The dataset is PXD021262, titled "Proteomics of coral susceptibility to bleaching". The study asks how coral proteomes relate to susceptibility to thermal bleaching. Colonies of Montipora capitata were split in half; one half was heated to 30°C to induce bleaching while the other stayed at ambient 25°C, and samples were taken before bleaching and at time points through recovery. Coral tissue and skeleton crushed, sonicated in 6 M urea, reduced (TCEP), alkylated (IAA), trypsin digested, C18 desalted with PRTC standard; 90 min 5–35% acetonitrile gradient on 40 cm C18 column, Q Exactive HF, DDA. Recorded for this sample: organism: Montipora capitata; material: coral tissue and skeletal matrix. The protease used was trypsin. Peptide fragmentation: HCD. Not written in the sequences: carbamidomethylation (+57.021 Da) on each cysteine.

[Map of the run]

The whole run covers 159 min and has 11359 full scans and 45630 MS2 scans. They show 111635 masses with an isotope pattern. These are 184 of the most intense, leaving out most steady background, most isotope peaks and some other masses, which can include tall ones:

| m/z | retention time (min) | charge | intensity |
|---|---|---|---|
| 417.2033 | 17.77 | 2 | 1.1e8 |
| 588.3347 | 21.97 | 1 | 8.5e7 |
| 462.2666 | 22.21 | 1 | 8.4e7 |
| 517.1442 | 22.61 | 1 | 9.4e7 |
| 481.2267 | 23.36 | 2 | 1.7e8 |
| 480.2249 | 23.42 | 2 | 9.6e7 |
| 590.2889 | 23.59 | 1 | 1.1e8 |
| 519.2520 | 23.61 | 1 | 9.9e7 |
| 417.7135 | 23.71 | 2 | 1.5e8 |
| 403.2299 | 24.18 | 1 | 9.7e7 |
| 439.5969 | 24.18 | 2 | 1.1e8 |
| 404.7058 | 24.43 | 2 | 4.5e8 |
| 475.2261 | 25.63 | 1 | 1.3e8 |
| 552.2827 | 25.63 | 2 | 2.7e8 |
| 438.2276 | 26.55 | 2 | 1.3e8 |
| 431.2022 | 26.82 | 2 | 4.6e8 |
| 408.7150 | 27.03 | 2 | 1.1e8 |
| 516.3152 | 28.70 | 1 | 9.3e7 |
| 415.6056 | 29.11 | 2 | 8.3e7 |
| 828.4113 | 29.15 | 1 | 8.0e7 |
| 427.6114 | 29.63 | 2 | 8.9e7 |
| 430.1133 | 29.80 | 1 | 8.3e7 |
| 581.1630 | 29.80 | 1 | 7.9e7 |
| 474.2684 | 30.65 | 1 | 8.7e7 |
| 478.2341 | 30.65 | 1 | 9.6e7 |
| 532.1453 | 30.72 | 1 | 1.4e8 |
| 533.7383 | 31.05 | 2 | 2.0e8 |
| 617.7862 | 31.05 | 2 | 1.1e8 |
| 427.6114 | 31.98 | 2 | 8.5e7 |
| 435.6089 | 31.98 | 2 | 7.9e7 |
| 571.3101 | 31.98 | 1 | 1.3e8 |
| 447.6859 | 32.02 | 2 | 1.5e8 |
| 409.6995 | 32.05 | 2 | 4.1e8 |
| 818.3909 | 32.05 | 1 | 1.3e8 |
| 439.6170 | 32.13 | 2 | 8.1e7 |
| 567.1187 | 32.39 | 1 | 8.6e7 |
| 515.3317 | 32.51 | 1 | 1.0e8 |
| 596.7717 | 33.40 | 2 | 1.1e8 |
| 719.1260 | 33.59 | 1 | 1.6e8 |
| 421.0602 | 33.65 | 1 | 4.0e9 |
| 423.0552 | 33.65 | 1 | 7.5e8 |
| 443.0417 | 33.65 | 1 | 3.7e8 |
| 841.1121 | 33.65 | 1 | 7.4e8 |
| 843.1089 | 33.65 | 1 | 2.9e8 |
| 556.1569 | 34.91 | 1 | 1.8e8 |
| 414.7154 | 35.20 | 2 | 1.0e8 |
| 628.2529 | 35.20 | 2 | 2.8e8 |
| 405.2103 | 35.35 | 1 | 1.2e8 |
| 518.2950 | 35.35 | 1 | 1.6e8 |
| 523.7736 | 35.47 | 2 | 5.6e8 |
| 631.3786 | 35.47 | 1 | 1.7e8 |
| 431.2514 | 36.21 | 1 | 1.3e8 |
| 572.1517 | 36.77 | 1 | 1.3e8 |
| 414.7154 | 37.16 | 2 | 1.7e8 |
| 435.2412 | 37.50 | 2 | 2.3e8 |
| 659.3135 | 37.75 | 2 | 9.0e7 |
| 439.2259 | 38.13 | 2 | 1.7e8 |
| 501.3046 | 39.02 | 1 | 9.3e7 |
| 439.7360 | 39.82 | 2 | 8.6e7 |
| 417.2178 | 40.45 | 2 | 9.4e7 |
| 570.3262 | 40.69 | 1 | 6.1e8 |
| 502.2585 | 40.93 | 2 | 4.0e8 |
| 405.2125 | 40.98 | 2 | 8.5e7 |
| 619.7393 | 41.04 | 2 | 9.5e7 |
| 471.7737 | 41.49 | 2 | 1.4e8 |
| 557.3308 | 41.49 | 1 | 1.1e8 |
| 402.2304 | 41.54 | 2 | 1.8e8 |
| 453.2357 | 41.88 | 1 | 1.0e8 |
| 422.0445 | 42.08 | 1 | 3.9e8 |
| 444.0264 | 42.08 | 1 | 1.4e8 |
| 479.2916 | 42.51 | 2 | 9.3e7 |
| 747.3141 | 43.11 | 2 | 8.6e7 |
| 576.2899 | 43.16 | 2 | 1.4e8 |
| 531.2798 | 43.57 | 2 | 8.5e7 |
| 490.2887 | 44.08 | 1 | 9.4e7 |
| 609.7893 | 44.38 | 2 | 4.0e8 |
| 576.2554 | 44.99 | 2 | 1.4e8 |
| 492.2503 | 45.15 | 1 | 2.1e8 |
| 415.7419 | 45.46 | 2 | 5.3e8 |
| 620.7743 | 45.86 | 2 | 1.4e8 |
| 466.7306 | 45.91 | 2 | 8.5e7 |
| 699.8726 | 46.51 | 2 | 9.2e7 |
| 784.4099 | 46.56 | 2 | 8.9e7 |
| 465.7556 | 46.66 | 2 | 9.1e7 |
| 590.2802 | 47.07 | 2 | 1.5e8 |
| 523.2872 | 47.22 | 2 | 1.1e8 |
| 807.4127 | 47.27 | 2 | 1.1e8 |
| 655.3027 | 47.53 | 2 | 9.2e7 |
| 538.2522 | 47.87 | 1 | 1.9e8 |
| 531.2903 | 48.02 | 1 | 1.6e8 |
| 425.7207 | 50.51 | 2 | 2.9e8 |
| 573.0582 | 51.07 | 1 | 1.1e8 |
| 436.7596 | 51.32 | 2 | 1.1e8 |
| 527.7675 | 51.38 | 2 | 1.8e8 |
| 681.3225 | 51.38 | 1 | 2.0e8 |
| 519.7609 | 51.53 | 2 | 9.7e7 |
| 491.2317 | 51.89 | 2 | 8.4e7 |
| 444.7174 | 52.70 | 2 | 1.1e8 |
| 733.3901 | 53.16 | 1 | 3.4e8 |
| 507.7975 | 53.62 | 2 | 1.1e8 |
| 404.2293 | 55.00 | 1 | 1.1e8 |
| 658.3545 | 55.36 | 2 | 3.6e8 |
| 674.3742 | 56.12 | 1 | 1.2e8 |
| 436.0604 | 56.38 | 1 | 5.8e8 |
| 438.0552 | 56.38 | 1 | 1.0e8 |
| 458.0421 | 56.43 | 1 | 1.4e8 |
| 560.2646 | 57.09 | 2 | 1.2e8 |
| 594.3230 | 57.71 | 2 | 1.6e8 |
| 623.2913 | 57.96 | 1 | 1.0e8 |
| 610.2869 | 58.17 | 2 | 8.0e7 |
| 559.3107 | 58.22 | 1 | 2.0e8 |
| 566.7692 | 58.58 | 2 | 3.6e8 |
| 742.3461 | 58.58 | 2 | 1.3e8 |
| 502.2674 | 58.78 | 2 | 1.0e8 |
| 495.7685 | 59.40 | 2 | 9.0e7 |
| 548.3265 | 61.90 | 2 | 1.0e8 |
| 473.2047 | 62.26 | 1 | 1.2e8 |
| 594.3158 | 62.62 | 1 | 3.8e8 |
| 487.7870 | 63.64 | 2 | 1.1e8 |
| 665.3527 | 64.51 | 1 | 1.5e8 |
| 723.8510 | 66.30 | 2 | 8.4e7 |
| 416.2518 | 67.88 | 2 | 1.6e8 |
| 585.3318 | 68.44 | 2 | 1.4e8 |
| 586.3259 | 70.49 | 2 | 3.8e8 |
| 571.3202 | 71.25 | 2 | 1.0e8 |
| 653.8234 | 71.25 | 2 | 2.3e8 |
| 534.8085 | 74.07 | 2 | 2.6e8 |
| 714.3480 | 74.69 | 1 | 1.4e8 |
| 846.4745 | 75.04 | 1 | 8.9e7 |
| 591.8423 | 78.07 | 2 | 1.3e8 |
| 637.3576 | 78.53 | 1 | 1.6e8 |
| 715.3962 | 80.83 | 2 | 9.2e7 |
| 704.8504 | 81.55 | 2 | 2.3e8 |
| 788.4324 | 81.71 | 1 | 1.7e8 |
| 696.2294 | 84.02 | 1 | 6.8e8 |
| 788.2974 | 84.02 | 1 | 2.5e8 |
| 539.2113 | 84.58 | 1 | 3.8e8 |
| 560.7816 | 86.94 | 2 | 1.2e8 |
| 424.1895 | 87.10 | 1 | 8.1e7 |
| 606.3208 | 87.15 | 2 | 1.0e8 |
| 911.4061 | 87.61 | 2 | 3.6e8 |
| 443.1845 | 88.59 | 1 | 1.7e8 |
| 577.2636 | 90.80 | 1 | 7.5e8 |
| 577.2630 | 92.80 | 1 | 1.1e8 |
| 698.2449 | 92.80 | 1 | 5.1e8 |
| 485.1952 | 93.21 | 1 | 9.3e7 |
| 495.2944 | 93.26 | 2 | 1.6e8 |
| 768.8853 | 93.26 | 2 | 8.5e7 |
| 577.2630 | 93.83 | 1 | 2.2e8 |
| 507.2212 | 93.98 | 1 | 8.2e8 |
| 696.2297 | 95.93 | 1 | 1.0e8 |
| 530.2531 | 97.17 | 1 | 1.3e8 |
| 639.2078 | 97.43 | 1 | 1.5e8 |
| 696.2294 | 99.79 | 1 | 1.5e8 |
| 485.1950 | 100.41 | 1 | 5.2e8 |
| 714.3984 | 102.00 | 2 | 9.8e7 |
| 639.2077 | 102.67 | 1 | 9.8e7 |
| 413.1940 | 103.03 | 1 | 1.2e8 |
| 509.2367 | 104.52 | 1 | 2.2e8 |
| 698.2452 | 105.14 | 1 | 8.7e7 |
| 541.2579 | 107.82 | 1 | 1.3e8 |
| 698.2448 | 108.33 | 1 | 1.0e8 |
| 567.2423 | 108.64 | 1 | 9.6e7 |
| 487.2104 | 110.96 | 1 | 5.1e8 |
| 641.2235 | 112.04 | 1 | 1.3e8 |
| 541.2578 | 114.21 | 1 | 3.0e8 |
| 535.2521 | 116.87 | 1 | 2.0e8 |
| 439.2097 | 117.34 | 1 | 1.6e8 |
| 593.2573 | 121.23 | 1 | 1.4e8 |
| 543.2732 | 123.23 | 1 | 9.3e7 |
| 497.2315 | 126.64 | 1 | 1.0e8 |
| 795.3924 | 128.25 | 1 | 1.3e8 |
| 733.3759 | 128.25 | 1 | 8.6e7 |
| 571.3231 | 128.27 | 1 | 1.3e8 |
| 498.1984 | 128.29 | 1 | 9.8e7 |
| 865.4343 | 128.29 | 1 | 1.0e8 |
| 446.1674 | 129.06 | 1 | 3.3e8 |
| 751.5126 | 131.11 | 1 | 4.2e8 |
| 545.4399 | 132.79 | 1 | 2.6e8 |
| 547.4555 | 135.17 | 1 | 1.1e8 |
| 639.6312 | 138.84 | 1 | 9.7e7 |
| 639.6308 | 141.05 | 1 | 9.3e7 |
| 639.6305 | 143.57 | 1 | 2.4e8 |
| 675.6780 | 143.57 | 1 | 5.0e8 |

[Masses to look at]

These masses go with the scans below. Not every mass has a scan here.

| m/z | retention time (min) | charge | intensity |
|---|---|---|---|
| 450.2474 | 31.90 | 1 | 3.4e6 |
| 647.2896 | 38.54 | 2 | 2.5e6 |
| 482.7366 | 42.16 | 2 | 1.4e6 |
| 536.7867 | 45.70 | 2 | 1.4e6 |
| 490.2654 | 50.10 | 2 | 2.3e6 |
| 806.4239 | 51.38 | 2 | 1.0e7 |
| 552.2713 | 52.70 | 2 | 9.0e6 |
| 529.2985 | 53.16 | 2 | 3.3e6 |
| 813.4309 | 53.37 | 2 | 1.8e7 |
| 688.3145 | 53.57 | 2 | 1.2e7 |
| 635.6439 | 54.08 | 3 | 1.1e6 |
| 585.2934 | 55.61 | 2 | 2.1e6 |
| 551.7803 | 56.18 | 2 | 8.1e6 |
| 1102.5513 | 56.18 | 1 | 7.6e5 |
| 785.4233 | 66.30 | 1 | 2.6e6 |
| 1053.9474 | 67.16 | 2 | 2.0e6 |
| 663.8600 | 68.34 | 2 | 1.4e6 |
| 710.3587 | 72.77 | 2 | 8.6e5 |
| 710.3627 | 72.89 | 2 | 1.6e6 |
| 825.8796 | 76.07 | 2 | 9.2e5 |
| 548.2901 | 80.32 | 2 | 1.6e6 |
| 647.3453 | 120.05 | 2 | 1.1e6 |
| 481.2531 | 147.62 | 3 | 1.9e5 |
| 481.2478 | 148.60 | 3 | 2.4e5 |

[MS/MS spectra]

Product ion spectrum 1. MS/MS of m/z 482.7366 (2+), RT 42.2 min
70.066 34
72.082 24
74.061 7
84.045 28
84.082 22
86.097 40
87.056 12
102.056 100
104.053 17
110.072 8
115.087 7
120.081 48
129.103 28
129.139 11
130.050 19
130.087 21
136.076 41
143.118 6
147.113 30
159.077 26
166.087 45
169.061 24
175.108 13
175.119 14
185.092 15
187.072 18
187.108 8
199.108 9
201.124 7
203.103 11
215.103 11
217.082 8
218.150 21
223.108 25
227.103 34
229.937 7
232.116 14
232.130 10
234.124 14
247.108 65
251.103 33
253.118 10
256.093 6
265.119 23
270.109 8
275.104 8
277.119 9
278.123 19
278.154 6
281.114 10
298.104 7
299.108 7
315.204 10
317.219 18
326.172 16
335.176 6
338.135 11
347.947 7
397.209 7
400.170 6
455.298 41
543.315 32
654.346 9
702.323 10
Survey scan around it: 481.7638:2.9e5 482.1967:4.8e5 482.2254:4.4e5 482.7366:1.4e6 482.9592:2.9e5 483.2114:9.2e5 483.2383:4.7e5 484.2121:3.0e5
Interpretation: EYEPEVAK [moderate]
Annotation:
147.11  y1
218.15  y2
317.22  y3
543.32  y5
129.10  y1-18
130.09  y1-17
201.12  y2-17
654.35  y6-18
275.10  b2-18
102.06  a1
265.12  a2
326.17  internal PEV
397.21  internal PEVA
70.07  imm P
72.08  imm V
84.05  imm E-18
84.08  imm K-17
136.08  imm Y

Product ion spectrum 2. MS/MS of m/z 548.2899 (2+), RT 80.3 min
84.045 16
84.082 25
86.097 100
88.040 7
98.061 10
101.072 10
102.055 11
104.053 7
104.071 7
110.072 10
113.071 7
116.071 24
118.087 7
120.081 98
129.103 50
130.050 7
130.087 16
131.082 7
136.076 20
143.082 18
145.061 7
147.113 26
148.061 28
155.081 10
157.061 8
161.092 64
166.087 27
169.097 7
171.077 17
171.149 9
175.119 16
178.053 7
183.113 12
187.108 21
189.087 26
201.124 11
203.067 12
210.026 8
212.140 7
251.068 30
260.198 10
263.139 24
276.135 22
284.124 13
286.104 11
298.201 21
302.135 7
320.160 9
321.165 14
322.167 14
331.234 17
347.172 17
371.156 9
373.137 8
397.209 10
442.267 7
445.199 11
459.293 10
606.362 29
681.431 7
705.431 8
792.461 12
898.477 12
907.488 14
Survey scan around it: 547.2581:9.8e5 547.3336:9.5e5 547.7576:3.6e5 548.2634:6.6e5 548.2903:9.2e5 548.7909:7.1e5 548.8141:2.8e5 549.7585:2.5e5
Interpretation: TSDSVFQALK [very high]
Annotation:
147.11  y1
260.20  y2
331.23  y3
459.29  y4
606.36  y5
705.43  y6
792.46  y7
907.49  y8
189.09  b2
129.10  y1-18
130.09  y1-17
442.27  y4-17
171.08  b2-18
286.10  b3-18
373.14  b4-18
161.09  a2
169.10  internal SV-18
187.11  internal SV
203.07  internal SD
276.14  internal FQ
284.12  internal DSV-18
302.14  internal DSV
347.17  internal FQA
84.05  imm Q-17
84.08  imm K-17
86.10  imm L/I
88.04  imm D
101.07  imm Q
120.08  imm F

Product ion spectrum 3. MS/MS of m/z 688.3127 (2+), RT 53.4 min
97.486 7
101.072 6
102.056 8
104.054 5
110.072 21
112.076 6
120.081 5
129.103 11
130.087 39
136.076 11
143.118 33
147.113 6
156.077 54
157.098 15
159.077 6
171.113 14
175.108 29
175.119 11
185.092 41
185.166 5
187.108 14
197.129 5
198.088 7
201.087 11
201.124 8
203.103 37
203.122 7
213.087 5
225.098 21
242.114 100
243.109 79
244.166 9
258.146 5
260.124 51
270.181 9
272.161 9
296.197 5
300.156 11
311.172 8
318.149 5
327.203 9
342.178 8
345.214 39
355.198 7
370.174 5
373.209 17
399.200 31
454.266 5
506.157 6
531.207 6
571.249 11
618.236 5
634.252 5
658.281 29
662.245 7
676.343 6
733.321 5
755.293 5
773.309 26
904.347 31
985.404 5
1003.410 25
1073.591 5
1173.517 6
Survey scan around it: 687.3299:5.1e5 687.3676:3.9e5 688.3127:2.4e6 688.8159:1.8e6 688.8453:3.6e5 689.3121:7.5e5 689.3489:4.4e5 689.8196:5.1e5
Interpretation: TTGIVMDSGDGVSH [very high]
Annotation:
156.08  y1
243.11  y2
342.18  y3
399.20  y4
571.25  y6
658.28  y7
773.31  y8
904.35  y9
1003.41  y10
1173.52  y12
203.10  b2
260.12  b3
373.21  b4
225.10  y2-18
755.29  y8-18
985.40  y10-18
185.09  b2-18
242.11  b3-18
355.20  b4-18
454.27  b5-18
175.11  a2
345.21  a4
129.10  internal GV-28
143.12  internal GI-28
157.10  internal GV
159.08  internal TG
171.11  internal GI
187.11  internal VS
270.18  internal GIV
272.16  internal TGI
104.05  imm M
110.07  imm H

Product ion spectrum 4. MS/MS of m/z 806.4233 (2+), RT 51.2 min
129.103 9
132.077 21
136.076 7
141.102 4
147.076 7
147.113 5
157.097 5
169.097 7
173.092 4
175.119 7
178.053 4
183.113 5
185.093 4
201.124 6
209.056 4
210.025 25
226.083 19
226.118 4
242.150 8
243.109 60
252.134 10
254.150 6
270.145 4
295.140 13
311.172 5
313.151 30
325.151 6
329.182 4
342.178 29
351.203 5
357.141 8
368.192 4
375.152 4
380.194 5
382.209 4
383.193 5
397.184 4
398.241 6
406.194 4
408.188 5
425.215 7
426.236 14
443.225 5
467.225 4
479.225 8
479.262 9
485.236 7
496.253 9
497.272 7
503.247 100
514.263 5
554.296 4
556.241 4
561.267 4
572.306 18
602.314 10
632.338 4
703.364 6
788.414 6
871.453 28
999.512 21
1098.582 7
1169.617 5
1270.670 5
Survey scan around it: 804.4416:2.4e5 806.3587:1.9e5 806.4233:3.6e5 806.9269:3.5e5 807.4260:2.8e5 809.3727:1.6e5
Interpretation: NQVTAVGAPATVPSGDK [very high]
Annotation:
147.11  y1
406.19  y4
503.25  y5
602.31  y6
703.36  y7
871.45  y9
999.51  y11
1098.58  y12
1169.62  y13
1270.67  y14
243.11  b2
342.18  b3
443.23  b4
514.26  b5
129.10  y1-18
485.24  y5-18
226.08  b2-17
325.15  b3-17
425.22  b4-18
496.25  b5-18
141.10  internal AP-28
157.10  internal VG
169.10  internal AP
173.09  internal TA
183.11  internal VT-18
185.09  internal PS
201.12  internal VT
226.12  internal GAP
252.13  internal PAT-18
270.15  internal PAT
311.17  internal QVT-18
329.18  internal QVT
357.14  internal PSGD

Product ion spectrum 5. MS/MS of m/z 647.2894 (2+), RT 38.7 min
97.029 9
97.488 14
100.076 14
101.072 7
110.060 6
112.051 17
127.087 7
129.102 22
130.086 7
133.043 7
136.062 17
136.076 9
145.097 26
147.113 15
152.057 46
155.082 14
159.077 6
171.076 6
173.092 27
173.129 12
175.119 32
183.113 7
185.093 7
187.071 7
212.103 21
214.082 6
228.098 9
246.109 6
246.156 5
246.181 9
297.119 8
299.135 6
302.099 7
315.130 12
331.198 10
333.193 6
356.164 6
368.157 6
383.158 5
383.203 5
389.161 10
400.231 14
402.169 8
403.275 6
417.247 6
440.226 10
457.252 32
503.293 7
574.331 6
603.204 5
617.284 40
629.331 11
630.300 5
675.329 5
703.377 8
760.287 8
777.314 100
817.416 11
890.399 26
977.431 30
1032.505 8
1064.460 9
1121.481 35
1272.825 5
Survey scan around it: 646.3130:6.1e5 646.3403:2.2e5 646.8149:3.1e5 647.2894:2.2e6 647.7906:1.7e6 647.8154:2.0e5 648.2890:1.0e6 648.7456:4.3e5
Interpretation: ATGSSICCGPGAR [very high]
Annotation:
175.12  y1
246.16  y2
400.23  y4
457.25  y5
617.28  y6
777.31  y7
389.16  y7^2
890.40  y8
977.43  y9
1064.46  y10
1121.48  y11
173.09  b2
383.20  y4-17
440.23  y5-17
760.29  y7-17
155.08  b2-18
212.10  b3-18
299.14  b4-18
145.10  a2
159.08  internal TG
228.10  internal TGS-18
246.11  internal TGS
133.04  imm C(cam)

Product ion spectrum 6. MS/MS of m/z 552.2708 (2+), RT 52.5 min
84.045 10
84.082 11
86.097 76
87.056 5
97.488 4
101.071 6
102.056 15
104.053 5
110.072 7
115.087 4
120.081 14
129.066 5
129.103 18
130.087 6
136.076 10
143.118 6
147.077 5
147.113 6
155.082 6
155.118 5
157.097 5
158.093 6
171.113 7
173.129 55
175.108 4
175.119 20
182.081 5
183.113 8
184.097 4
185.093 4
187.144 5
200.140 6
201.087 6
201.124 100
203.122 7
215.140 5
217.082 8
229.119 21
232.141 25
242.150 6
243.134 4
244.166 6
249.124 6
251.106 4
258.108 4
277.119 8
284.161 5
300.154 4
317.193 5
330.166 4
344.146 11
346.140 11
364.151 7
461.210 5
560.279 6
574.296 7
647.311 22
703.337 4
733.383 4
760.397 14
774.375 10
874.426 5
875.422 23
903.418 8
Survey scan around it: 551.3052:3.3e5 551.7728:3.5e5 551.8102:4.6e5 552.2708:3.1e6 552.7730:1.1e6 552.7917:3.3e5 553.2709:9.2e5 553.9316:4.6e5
Interpretation: SLEAEINN[+0.9840]GR [high]
Annotation:
175.12  y1
232.14  y2
461.21  y4
574.30  y5
703.34  y6
774.38  y7
903.42  y8
201.12  b2
330.17  b3
158.09  y1-17
183.11  b2-18
173.13  a2
201.09  internal EA
215.14  internal LE-28
243.13  internal LE
84.05  imm E-18
86.10  imm L/I
87.06  imm N
102.06  imm E

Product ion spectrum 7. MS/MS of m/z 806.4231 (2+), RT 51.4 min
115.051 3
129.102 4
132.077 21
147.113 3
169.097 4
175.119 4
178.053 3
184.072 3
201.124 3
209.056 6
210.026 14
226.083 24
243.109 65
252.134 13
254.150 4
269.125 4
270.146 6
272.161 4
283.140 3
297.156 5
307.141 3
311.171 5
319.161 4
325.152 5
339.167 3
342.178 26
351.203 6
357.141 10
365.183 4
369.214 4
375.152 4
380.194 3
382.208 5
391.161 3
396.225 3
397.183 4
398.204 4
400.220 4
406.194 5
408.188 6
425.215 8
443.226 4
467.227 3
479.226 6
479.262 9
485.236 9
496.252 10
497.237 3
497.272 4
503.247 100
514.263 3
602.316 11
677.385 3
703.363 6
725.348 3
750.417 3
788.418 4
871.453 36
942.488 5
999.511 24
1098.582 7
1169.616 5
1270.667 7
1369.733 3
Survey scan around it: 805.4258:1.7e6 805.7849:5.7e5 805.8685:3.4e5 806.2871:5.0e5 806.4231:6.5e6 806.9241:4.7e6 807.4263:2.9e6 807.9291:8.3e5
The same precursor as scan 4 and at about the same time. Recurring here: scan 4's y5, y6, y7, y9, y11, y12, y13 and y14.
Interpretation: NQVTAVGAPATVPSGDK [very high]
Annotation:
147.11  y1
319.16  y3
406.19  y4
503.25  y5
602.32  y6
703.36  y7
871.45  y9
942.49  y10
999.51  y11
1098.58  y12
1169.62  y13
1270.67  y14
1369.73  y15
243.11  b2
342.18  b3
443.23  b4
514.26  b5
129.10  y1-18
485.24  y5-18
226.08  b2-17
325.15  b3-17
425.22  b4-18
496.25  b5-18
497.24  b5-17
169.10  internal AP
201.12  internal VT
252.13  internal PAT-18
254.15  internal VTA-18
270.15  internal PAT
272.16  internal VTA
297.16  internal GAPA
357.14  internal PSGD
369.21  internal PATV
400.22  internal QVTA

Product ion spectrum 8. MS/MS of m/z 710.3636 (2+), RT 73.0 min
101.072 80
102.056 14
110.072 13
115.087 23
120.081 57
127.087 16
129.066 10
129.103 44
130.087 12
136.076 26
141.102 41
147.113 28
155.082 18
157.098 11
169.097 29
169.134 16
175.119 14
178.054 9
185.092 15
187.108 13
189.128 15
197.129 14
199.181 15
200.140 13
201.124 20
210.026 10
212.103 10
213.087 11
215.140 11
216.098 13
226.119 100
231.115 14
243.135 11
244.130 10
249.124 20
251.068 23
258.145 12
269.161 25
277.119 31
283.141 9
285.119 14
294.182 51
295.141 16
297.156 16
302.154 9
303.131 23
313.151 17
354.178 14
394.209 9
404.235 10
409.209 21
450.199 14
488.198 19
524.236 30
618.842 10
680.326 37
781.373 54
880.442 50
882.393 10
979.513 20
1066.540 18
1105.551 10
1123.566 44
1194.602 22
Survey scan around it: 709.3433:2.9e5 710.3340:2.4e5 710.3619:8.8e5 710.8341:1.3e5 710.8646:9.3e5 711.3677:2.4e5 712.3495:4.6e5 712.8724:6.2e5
Interpretation: AGPAGSVVTGVDDFK [very high]
Annotation:
147.11  y1
294.18  y2
409.21  y3
524.24  y4
680.33  y6
781.37  y7
880.44  y8
979.51  y9
1066.54  y10
1123.57  y11
1194.60  y12
129.07  b2
226.12  b3
297.16  b4
354.18  b5
129.10  y1-18
130.09  y1-17
1105.55  y11-18
101.07  a2
269.16  a4
127.09  internal GP-28
141.10  internal PA-28
155.08  internal GP
157.10  internal GV
169.10  internal PA
187.11  internal SV
201.12  internal VT
216.10  internal AGS
244.13  internal GSV
258.15  internal VTG
283.14  internal GPAG
313.15  internal PAGS
120.08  imm F

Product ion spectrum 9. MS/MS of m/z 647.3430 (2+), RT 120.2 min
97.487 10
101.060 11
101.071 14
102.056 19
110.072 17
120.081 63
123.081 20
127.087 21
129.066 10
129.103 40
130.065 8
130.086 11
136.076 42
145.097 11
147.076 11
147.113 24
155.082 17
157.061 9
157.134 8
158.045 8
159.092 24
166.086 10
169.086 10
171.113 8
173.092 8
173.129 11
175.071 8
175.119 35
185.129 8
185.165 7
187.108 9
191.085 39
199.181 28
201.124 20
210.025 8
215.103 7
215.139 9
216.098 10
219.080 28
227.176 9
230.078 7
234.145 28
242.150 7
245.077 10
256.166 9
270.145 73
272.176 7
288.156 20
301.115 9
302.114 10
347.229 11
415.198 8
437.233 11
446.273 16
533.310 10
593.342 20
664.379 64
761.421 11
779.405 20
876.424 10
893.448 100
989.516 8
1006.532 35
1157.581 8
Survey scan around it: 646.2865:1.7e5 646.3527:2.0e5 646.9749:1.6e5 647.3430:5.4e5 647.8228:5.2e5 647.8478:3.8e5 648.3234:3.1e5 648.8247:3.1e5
Interpretation: not identified

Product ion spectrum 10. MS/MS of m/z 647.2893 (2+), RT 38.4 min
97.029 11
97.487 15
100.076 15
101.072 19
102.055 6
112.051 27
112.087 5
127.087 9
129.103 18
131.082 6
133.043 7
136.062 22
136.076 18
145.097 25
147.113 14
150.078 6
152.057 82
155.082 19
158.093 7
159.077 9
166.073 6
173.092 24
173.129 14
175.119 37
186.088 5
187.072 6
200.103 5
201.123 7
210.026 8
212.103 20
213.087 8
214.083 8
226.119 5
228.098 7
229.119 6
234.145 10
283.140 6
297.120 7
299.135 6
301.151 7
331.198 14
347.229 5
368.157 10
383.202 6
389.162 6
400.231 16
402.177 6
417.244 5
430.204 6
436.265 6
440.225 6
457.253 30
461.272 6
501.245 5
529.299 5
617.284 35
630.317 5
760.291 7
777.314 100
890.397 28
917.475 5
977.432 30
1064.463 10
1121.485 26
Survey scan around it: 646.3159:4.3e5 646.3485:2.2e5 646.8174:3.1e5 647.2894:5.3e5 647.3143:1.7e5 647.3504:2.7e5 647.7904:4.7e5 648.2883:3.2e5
The same precursor as scan 5 and at about the same time. The peaks in common include that scan's y5, y6, y7, y7^2, y8, y9, y10 and y11.
Interpretation: ATGSSICCGPGAR [very high]
Annotation:
175.12  y1
400.23  y4
457.25  y5
617.28  y6
777.31  y7
389.16  y7^2
890.40  y8
977.43  y9
1064.46  y10
1121.49  y11
173.09  b2
158.09  y1-17
383.20  y4-17
440.23  y5-17
760.29  y7-17
155.08  b2-18
212.10  b3-18
299.14  b4-18
145.10  a2
131.08  internal TG-28
159.08  internal TG
173.13  internal SI-28
201.12  internal SI
226.12  internal PGA
283.14  internal GPGA
112.09  imm R-17
133.04  imm C(cam)

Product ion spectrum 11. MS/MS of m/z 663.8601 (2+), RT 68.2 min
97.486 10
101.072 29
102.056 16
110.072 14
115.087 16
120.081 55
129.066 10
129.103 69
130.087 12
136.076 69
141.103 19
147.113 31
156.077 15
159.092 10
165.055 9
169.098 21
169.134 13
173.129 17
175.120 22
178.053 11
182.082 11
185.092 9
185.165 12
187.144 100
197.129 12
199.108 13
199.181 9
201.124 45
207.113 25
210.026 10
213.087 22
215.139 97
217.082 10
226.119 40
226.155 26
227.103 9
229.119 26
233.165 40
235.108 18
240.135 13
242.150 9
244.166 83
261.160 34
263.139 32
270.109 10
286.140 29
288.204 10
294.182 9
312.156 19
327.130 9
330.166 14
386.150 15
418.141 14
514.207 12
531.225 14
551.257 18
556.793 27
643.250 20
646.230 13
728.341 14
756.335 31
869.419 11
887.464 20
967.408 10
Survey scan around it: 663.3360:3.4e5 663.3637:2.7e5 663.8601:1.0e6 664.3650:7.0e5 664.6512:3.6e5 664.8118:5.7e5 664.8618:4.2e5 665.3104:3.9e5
Interpretation: TIPQCQELLPK [very high]
Annotation:
147.11  y1
244.17  y2
887.46  y7
556.79  y9^2
215.14  b2
728.34  b6
129.10  y1-18
130.09  y1-17
226.16  y2-18
197.13  b2-18
294.18  b3-18
187.14  a2
386.15  internal PQC
418.14  internal CQE
514.21  internal PQCQ
531.23  internal CQEL
643.25  internal PQCQE
756.34  internal PQCQEL
101.07  imm Q
102.06  imm E

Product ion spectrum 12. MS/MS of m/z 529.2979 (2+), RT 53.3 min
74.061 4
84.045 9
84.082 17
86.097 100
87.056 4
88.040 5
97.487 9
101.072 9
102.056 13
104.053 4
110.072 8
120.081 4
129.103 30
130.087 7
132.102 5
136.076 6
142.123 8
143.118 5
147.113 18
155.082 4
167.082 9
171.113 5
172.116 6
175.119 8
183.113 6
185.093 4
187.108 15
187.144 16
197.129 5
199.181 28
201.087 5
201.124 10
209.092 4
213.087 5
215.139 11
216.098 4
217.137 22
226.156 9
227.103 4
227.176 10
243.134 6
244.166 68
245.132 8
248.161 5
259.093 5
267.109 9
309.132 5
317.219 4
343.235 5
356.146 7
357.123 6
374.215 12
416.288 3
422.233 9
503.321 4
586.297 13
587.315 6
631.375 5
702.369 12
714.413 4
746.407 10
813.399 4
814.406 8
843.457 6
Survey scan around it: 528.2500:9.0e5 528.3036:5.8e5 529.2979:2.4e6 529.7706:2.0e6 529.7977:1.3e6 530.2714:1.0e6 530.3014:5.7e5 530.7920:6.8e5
Interpretation: LTPDQSVGLK [very high]
Annotation:
147.11  y1
317.22  y3
416.29  y4
503.32  y5
631.38  y6
746.41  y7
843.46  y8
422.23  y8^2
215.14  b2
129.10  y1-18
130.09  y1-17
197.13  b2-18
187.14  a2
74.06  imm T
84.05  imm Q-17
84.08  imm K-17
86.10  imm L/I
88.04  imm D
101.07  imm Q

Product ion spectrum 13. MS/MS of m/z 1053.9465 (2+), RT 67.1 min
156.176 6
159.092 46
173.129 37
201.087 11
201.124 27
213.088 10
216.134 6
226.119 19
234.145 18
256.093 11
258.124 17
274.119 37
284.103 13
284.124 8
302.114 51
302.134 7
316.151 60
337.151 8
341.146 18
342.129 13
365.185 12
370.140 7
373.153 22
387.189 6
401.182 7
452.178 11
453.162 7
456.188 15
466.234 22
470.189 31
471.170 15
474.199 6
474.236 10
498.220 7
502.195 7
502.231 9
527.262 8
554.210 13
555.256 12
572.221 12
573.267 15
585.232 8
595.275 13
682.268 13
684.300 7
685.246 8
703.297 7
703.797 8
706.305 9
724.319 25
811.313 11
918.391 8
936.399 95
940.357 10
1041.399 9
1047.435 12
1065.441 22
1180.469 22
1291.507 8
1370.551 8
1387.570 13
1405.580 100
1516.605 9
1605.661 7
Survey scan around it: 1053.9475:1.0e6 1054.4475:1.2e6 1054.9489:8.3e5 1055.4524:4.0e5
Interpretation: TVDWADPQDEP[+15.9949]DEEVMSK [very low]; alternatively TVDWADP[+15.9949]QDEPDEEVMSK [very low]; alternatively TVDWADPQDEPDEEVM[+15.9949]SK [very low]
The peaks do not settle the modification site.
Annotation (top candidate):
234.15  y2
365.19  y3
1605.66  y14
201.12  b2
316.15  b3
502.23  b4
573.27  b5
216.13  y2-18
1516.61  y13-18
555.26  b5-18
173.13  a2
474.24  a4
284.12  internal ADP
341.15  internal DPQ
373.15  internal DWA
401.18  internal VDW
470.19  internal PQDE
159.09  imm W

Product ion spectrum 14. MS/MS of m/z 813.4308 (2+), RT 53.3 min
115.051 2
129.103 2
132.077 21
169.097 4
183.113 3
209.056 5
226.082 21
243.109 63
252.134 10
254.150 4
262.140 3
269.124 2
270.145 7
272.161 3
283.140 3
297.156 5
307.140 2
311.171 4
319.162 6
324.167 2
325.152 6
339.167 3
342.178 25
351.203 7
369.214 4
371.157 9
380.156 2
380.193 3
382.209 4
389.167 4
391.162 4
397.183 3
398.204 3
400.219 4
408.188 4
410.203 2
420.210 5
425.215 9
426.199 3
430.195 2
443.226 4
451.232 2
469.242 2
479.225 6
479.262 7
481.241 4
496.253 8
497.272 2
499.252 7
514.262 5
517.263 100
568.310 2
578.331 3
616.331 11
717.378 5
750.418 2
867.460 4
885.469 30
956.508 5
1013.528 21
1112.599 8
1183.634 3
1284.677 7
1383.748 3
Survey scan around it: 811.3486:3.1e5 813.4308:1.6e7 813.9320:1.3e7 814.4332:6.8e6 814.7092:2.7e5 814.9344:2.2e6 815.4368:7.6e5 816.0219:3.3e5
Interpretation: unidentified

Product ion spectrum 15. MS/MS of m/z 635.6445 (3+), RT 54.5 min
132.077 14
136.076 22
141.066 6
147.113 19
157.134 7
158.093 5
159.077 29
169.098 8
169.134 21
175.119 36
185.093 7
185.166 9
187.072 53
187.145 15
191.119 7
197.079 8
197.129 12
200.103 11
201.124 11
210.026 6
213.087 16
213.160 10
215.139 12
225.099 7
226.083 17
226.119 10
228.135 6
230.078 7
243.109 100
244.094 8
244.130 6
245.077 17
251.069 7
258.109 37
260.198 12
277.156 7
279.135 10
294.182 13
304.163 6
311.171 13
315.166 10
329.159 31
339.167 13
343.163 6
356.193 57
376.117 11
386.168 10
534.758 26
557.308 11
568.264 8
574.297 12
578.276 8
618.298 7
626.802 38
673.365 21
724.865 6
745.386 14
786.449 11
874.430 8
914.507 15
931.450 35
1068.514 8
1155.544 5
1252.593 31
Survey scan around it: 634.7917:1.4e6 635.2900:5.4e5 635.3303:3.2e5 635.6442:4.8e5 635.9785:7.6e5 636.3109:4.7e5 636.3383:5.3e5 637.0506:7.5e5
Interpretation: DAAAGAPVPSHGETSPGIDR [very high]
Annotation:
175.12  y1
557.31  y5
745.39  y7
874.43  y8
931.45  y9
1068.51  y10
534.76  y10^2
1155.54  y11
578.28  y11^2
1252.59  y12
626.80  y12^2
724.87  y14^2
187.07  b2
258.11  b3
386.17  b5
158.09  y1-17
159.08  a2
200.10  internal AAG
226.12  internal GAP
294.18  internal PVP
343.16  internal TSPG

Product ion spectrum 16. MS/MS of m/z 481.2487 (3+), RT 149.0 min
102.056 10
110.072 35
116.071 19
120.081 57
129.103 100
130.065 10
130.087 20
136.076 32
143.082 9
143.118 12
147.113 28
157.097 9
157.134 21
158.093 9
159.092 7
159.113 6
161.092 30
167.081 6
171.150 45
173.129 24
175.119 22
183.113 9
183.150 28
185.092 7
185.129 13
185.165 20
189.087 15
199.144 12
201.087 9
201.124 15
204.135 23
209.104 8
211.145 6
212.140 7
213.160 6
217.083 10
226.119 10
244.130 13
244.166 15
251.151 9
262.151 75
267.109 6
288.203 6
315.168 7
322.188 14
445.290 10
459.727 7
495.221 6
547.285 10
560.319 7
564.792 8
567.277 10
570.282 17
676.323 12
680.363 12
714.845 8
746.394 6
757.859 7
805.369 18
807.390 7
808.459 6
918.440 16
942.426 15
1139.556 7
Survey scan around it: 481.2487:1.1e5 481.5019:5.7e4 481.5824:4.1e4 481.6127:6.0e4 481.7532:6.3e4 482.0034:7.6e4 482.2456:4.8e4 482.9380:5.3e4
Interpretation: TSISEDKIESFGK via the M+1 peak [very high]
Annotation:
147.11  y1
204.14  y2
567.28  y5
680.36  y6
808.46  y7
1139.56  y10
570.28  y10^2
189.09  b2
129.10  y1-18
130.09  y1-17
161.09  a2
102.06  imm E
120.08  imm F

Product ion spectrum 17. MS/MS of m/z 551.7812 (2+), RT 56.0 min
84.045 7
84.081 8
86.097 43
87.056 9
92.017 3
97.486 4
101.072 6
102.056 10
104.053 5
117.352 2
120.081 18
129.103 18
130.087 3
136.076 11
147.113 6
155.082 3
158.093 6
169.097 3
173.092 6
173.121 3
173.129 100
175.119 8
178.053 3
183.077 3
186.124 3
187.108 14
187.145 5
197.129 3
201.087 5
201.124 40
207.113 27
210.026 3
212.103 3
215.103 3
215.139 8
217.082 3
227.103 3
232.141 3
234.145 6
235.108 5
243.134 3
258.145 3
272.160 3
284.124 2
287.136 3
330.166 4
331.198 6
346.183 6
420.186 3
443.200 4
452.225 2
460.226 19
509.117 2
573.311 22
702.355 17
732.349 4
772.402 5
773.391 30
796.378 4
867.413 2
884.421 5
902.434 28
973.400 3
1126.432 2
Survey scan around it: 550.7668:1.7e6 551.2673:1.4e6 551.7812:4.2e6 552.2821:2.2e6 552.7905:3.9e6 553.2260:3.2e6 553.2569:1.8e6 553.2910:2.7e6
Relative to scan 6, the neutral mass is about 0.98 Da lighter. The peaks in common include scan 6's b2, b3, y1 and y2. Moved by the same mass: scan 6's y4 to 460.23, y5 to 573.31, y6 to 702.36, y7 to 773.39, y8 to 902.43.
Interpretation: SLEAEINNGR [very high]
Annotation:
175.12  y1
232.14  y2
346.18  y3
460.23  y4
573.31  y5
702.36  y6
773.39  y7
902.43  y8
201.12  b2
330.17  b3
158.09  y1-17
443.20  y4-17
884.42  y8-18
173.13  a2
173.09  internal EA-28
183.08  internal EA-18
201.09  internal EA
215.14  internal LE-28
243.13  internal LE
84.05  imm E-18
86.10  imm L/I
87.06  imm N
102.06  imm E

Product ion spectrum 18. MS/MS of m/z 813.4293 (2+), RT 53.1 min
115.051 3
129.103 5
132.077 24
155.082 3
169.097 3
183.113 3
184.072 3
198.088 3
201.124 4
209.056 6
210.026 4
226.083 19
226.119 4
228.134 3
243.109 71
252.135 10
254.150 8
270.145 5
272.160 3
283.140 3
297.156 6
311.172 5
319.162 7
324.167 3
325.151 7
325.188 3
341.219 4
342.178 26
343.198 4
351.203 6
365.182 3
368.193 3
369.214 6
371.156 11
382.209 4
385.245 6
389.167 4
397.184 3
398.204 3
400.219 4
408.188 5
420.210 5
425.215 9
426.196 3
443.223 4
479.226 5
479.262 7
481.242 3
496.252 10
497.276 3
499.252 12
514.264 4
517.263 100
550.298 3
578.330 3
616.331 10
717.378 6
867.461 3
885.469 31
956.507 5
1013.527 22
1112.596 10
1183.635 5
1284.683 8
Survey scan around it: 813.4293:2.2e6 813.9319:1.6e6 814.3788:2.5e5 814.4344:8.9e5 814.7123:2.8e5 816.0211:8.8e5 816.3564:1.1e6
Interpretation: unassigned

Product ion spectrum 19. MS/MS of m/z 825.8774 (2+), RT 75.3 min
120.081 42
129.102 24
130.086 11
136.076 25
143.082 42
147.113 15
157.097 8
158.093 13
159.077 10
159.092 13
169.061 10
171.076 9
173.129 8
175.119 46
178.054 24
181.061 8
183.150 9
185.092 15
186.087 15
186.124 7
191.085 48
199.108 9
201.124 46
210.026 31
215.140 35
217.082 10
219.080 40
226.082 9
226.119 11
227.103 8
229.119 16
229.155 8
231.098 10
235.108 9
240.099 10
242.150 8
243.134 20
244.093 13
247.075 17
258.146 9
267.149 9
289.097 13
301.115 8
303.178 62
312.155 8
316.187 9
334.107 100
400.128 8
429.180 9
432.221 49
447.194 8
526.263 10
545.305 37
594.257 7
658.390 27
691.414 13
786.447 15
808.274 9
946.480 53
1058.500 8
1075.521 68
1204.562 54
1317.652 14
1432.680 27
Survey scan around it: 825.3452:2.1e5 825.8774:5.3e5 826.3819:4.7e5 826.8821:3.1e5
Interpretation: SMDLEECQIIEQR [very high]
Annotation:
175.12  y1
303.18  y2
432.22  y3
545.31  y4
658.39  y5
786.45  y6
946.48  y7
1075.52  y8
1204.56  y9
1317.65  y10
1432.68  y11
219.08  b2
334.11  b3
447.19  b4
158.09  y1-17
1058.50  y8-17
429.18  b4-18
191.09  a2
201.12  internal DL-28
215.14  internal LE-28
229.12  internal DL
242.15  internal QI
243.13  internal LE
247.08  internal MD
289.10  internal CQ

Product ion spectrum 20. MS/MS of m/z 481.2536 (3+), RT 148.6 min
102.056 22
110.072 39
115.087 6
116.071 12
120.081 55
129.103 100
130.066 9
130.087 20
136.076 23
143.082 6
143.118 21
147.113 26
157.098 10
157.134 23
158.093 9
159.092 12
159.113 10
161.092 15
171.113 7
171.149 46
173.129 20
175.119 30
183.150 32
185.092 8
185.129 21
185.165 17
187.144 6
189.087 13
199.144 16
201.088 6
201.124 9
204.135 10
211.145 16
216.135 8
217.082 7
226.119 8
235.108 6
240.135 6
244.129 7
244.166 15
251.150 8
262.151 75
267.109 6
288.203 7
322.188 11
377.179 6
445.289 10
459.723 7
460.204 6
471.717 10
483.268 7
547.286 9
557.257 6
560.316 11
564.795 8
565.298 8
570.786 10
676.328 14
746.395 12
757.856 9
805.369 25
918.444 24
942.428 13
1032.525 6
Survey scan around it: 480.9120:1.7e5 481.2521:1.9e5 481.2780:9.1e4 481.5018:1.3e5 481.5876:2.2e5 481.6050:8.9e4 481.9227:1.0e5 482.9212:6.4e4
Interpretation: TSISEDKIESFGK via the M+1 peak [very low]
Annotation:
147.11  y1
204.14  y2
189.09  b2
129.10  y1-18
130.09  y1-17
161.09  a2
102.06  imm E
120.08  imm F

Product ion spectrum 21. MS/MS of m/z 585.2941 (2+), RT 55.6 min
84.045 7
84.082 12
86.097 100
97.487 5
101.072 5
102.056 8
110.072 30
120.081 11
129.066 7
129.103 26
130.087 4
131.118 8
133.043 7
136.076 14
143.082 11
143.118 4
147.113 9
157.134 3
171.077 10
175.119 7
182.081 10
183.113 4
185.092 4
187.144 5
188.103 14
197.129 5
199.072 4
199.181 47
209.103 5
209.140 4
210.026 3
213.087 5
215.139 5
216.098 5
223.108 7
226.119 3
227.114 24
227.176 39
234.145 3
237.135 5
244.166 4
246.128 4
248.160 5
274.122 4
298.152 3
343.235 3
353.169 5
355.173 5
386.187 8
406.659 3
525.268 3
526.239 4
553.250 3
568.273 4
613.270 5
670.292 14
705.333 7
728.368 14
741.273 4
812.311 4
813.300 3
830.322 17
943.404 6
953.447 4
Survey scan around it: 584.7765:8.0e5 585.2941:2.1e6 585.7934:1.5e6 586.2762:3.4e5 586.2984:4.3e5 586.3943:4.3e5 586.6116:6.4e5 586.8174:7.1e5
Interpretation: LLICGSGNGAHA [very high]
Annotation:
227.11  y2
298.15  y3
355.17  y4
526.24  y6
613.27  y7
670.29  y8
830.32  y9
943.40  y10
227.18  b2
209.10  y2-18
812.31  y9-18
813.30  y9-17
406.66  y9-18^2
199.18  a2
101.07  internal GA-28
129.07  internal GA
246.13  internal IC-28
274.12  internal IC
86.10  imm L/I
110.07  imm H
133.04  imm C(cam)

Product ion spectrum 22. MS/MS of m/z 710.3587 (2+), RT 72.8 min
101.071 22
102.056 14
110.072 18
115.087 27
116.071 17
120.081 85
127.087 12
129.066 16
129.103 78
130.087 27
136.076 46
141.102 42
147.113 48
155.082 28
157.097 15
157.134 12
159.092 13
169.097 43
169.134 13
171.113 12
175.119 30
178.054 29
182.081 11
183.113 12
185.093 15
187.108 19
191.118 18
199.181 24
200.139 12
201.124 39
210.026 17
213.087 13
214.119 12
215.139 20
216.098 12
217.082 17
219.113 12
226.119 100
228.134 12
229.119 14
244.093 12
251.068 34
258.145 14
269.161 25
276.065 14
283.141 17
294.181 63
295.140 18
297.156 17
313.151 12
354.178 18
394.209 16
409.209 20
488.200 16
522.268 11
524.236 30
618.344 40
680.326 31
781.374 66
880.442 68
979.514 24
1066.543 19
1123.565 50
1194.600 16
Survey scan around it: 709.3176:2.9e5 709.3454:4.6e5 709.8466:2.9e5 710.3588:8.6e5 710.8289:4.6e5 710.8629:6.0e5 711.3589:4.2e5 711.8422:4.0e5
Same precursor as scan 8 and at about the same time. The peaks in common include scan 8's y4, y6, y7, y8, y9, y10, y11 and y12.
Interpretation: AGPAGSVVTGVDDFK [very high]
Annotation:
147.11  y1
294.18  y2
409.21  y3
524.24  y4
680.33  y6
781.37  y7
880.44  y8
979.51  y9
1066.54  y10
1123.57  y11
1194.60  y12
129.07  b2
226.12  b3
297.16  b4
354.18  b5
129.10  y1-18
130.09  y1-17
522.27  b7-18
101.07  a2
269.16  a4
127.09  internal GP-28
141.10  internal PA-28
155.08  internal GP
157.10  internal GV
169.10  internal PA
183.11  internal VT-18
187.11  internal SV
201.12  internal VT
216.10  internal AGS
258.15  internal VTG
283.14  internal GPAG
313.15  internal PAGS
120.08  imm F

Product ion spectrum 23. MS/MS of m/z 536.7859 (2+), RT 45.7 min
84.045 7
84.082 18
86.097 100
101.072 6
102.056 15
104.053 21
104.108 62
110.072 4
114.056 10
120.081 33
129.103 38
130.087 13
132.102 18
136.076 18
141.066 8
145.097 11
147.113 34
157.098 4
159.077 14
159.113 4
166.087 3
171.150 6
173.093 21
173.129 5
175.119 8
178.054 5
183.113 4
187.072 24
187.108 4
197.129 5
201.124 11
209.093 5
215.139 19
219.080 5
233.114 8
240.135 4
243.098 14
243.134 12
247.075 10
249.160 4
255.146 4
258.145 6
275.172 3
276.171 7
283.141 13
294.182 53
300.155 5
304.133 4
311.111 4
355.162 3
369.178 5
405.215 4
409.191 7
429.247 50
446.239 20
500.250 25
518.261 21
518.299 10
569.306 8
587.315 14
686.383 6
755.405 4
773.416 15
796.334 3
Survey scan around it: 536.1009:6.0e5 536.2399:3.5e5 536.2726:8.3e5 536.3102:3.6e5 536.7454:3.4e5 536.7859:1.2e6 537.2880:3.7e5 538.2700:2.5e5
Interpretation: GEISVGTPGQK [very high]
Annotation:
147.11  y1
275.17  y2
429.25  y4
587.32  y6
686.38  y7
773.42  y8
187.07  b2
300.16  b3
129.10  y1-18
130.09  y1-17
258.15  y2-17
569.31  y6-18
755.41  y8-18
369.18  b4-18
159.08  a2
283.14  internal PGQ
84.05  imm E-18
84.08  imm K-17
86.10  imm L/I
101.07  imm Q
102.06  imm E

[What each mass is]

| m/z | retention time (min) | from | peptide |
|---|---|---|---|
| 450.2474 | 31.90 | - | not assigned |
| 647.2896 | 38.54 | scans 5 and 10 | ATGSSICCGPGAR |
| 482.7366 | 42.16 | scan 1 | EYEPEVAK (uncertain) |
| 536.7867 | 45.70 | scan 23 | GEISVGTPGQK |
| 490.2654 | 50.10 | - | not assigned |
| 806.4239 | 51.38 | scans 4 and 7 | NQVTAVGAPATVPSGDK |
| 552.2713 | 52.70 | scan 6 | SLEAEINN[+0.9840]GR |
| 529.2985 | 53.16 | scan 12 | LTPDQSVGLK |
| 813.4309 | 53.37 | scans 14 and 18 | not assigned |
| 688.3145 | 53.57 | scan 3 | TTGIVMDSGDGVSH |
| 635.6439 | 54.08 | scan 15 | DAAAGAPVPSHGETSPGIDR |
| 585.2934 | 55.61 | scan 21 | LLICGSGNGAHA |
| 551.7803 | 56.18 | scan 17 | SLEAEINNGR |
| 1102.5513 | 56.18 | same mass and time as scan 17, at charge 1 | SLEAEINNGR |
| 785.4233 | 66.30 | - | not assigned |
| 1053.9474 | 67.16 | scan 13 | TVDWADPQDEP[+15.9949]DEEVMSK (only a guess) |
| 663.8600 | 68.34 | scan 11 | TIPQCQELLPK |
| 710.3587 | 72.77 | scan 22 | AGPAGSVVTGVDDFK |
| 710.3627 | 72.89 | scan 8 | AGPAGSVVTGVDDFK |
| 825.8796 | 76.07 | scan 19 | SMDLEECQIIEQR |
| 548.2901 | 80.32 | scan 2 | TSDSVFQALK |
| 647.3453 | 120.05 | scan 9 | not assigned |
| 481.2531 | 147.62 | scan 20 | TSISEDKIESFGK via the M+1 peak (only a guess) |
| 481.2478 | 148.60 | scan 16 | TSISEDKIESFGK via the M+1 peak |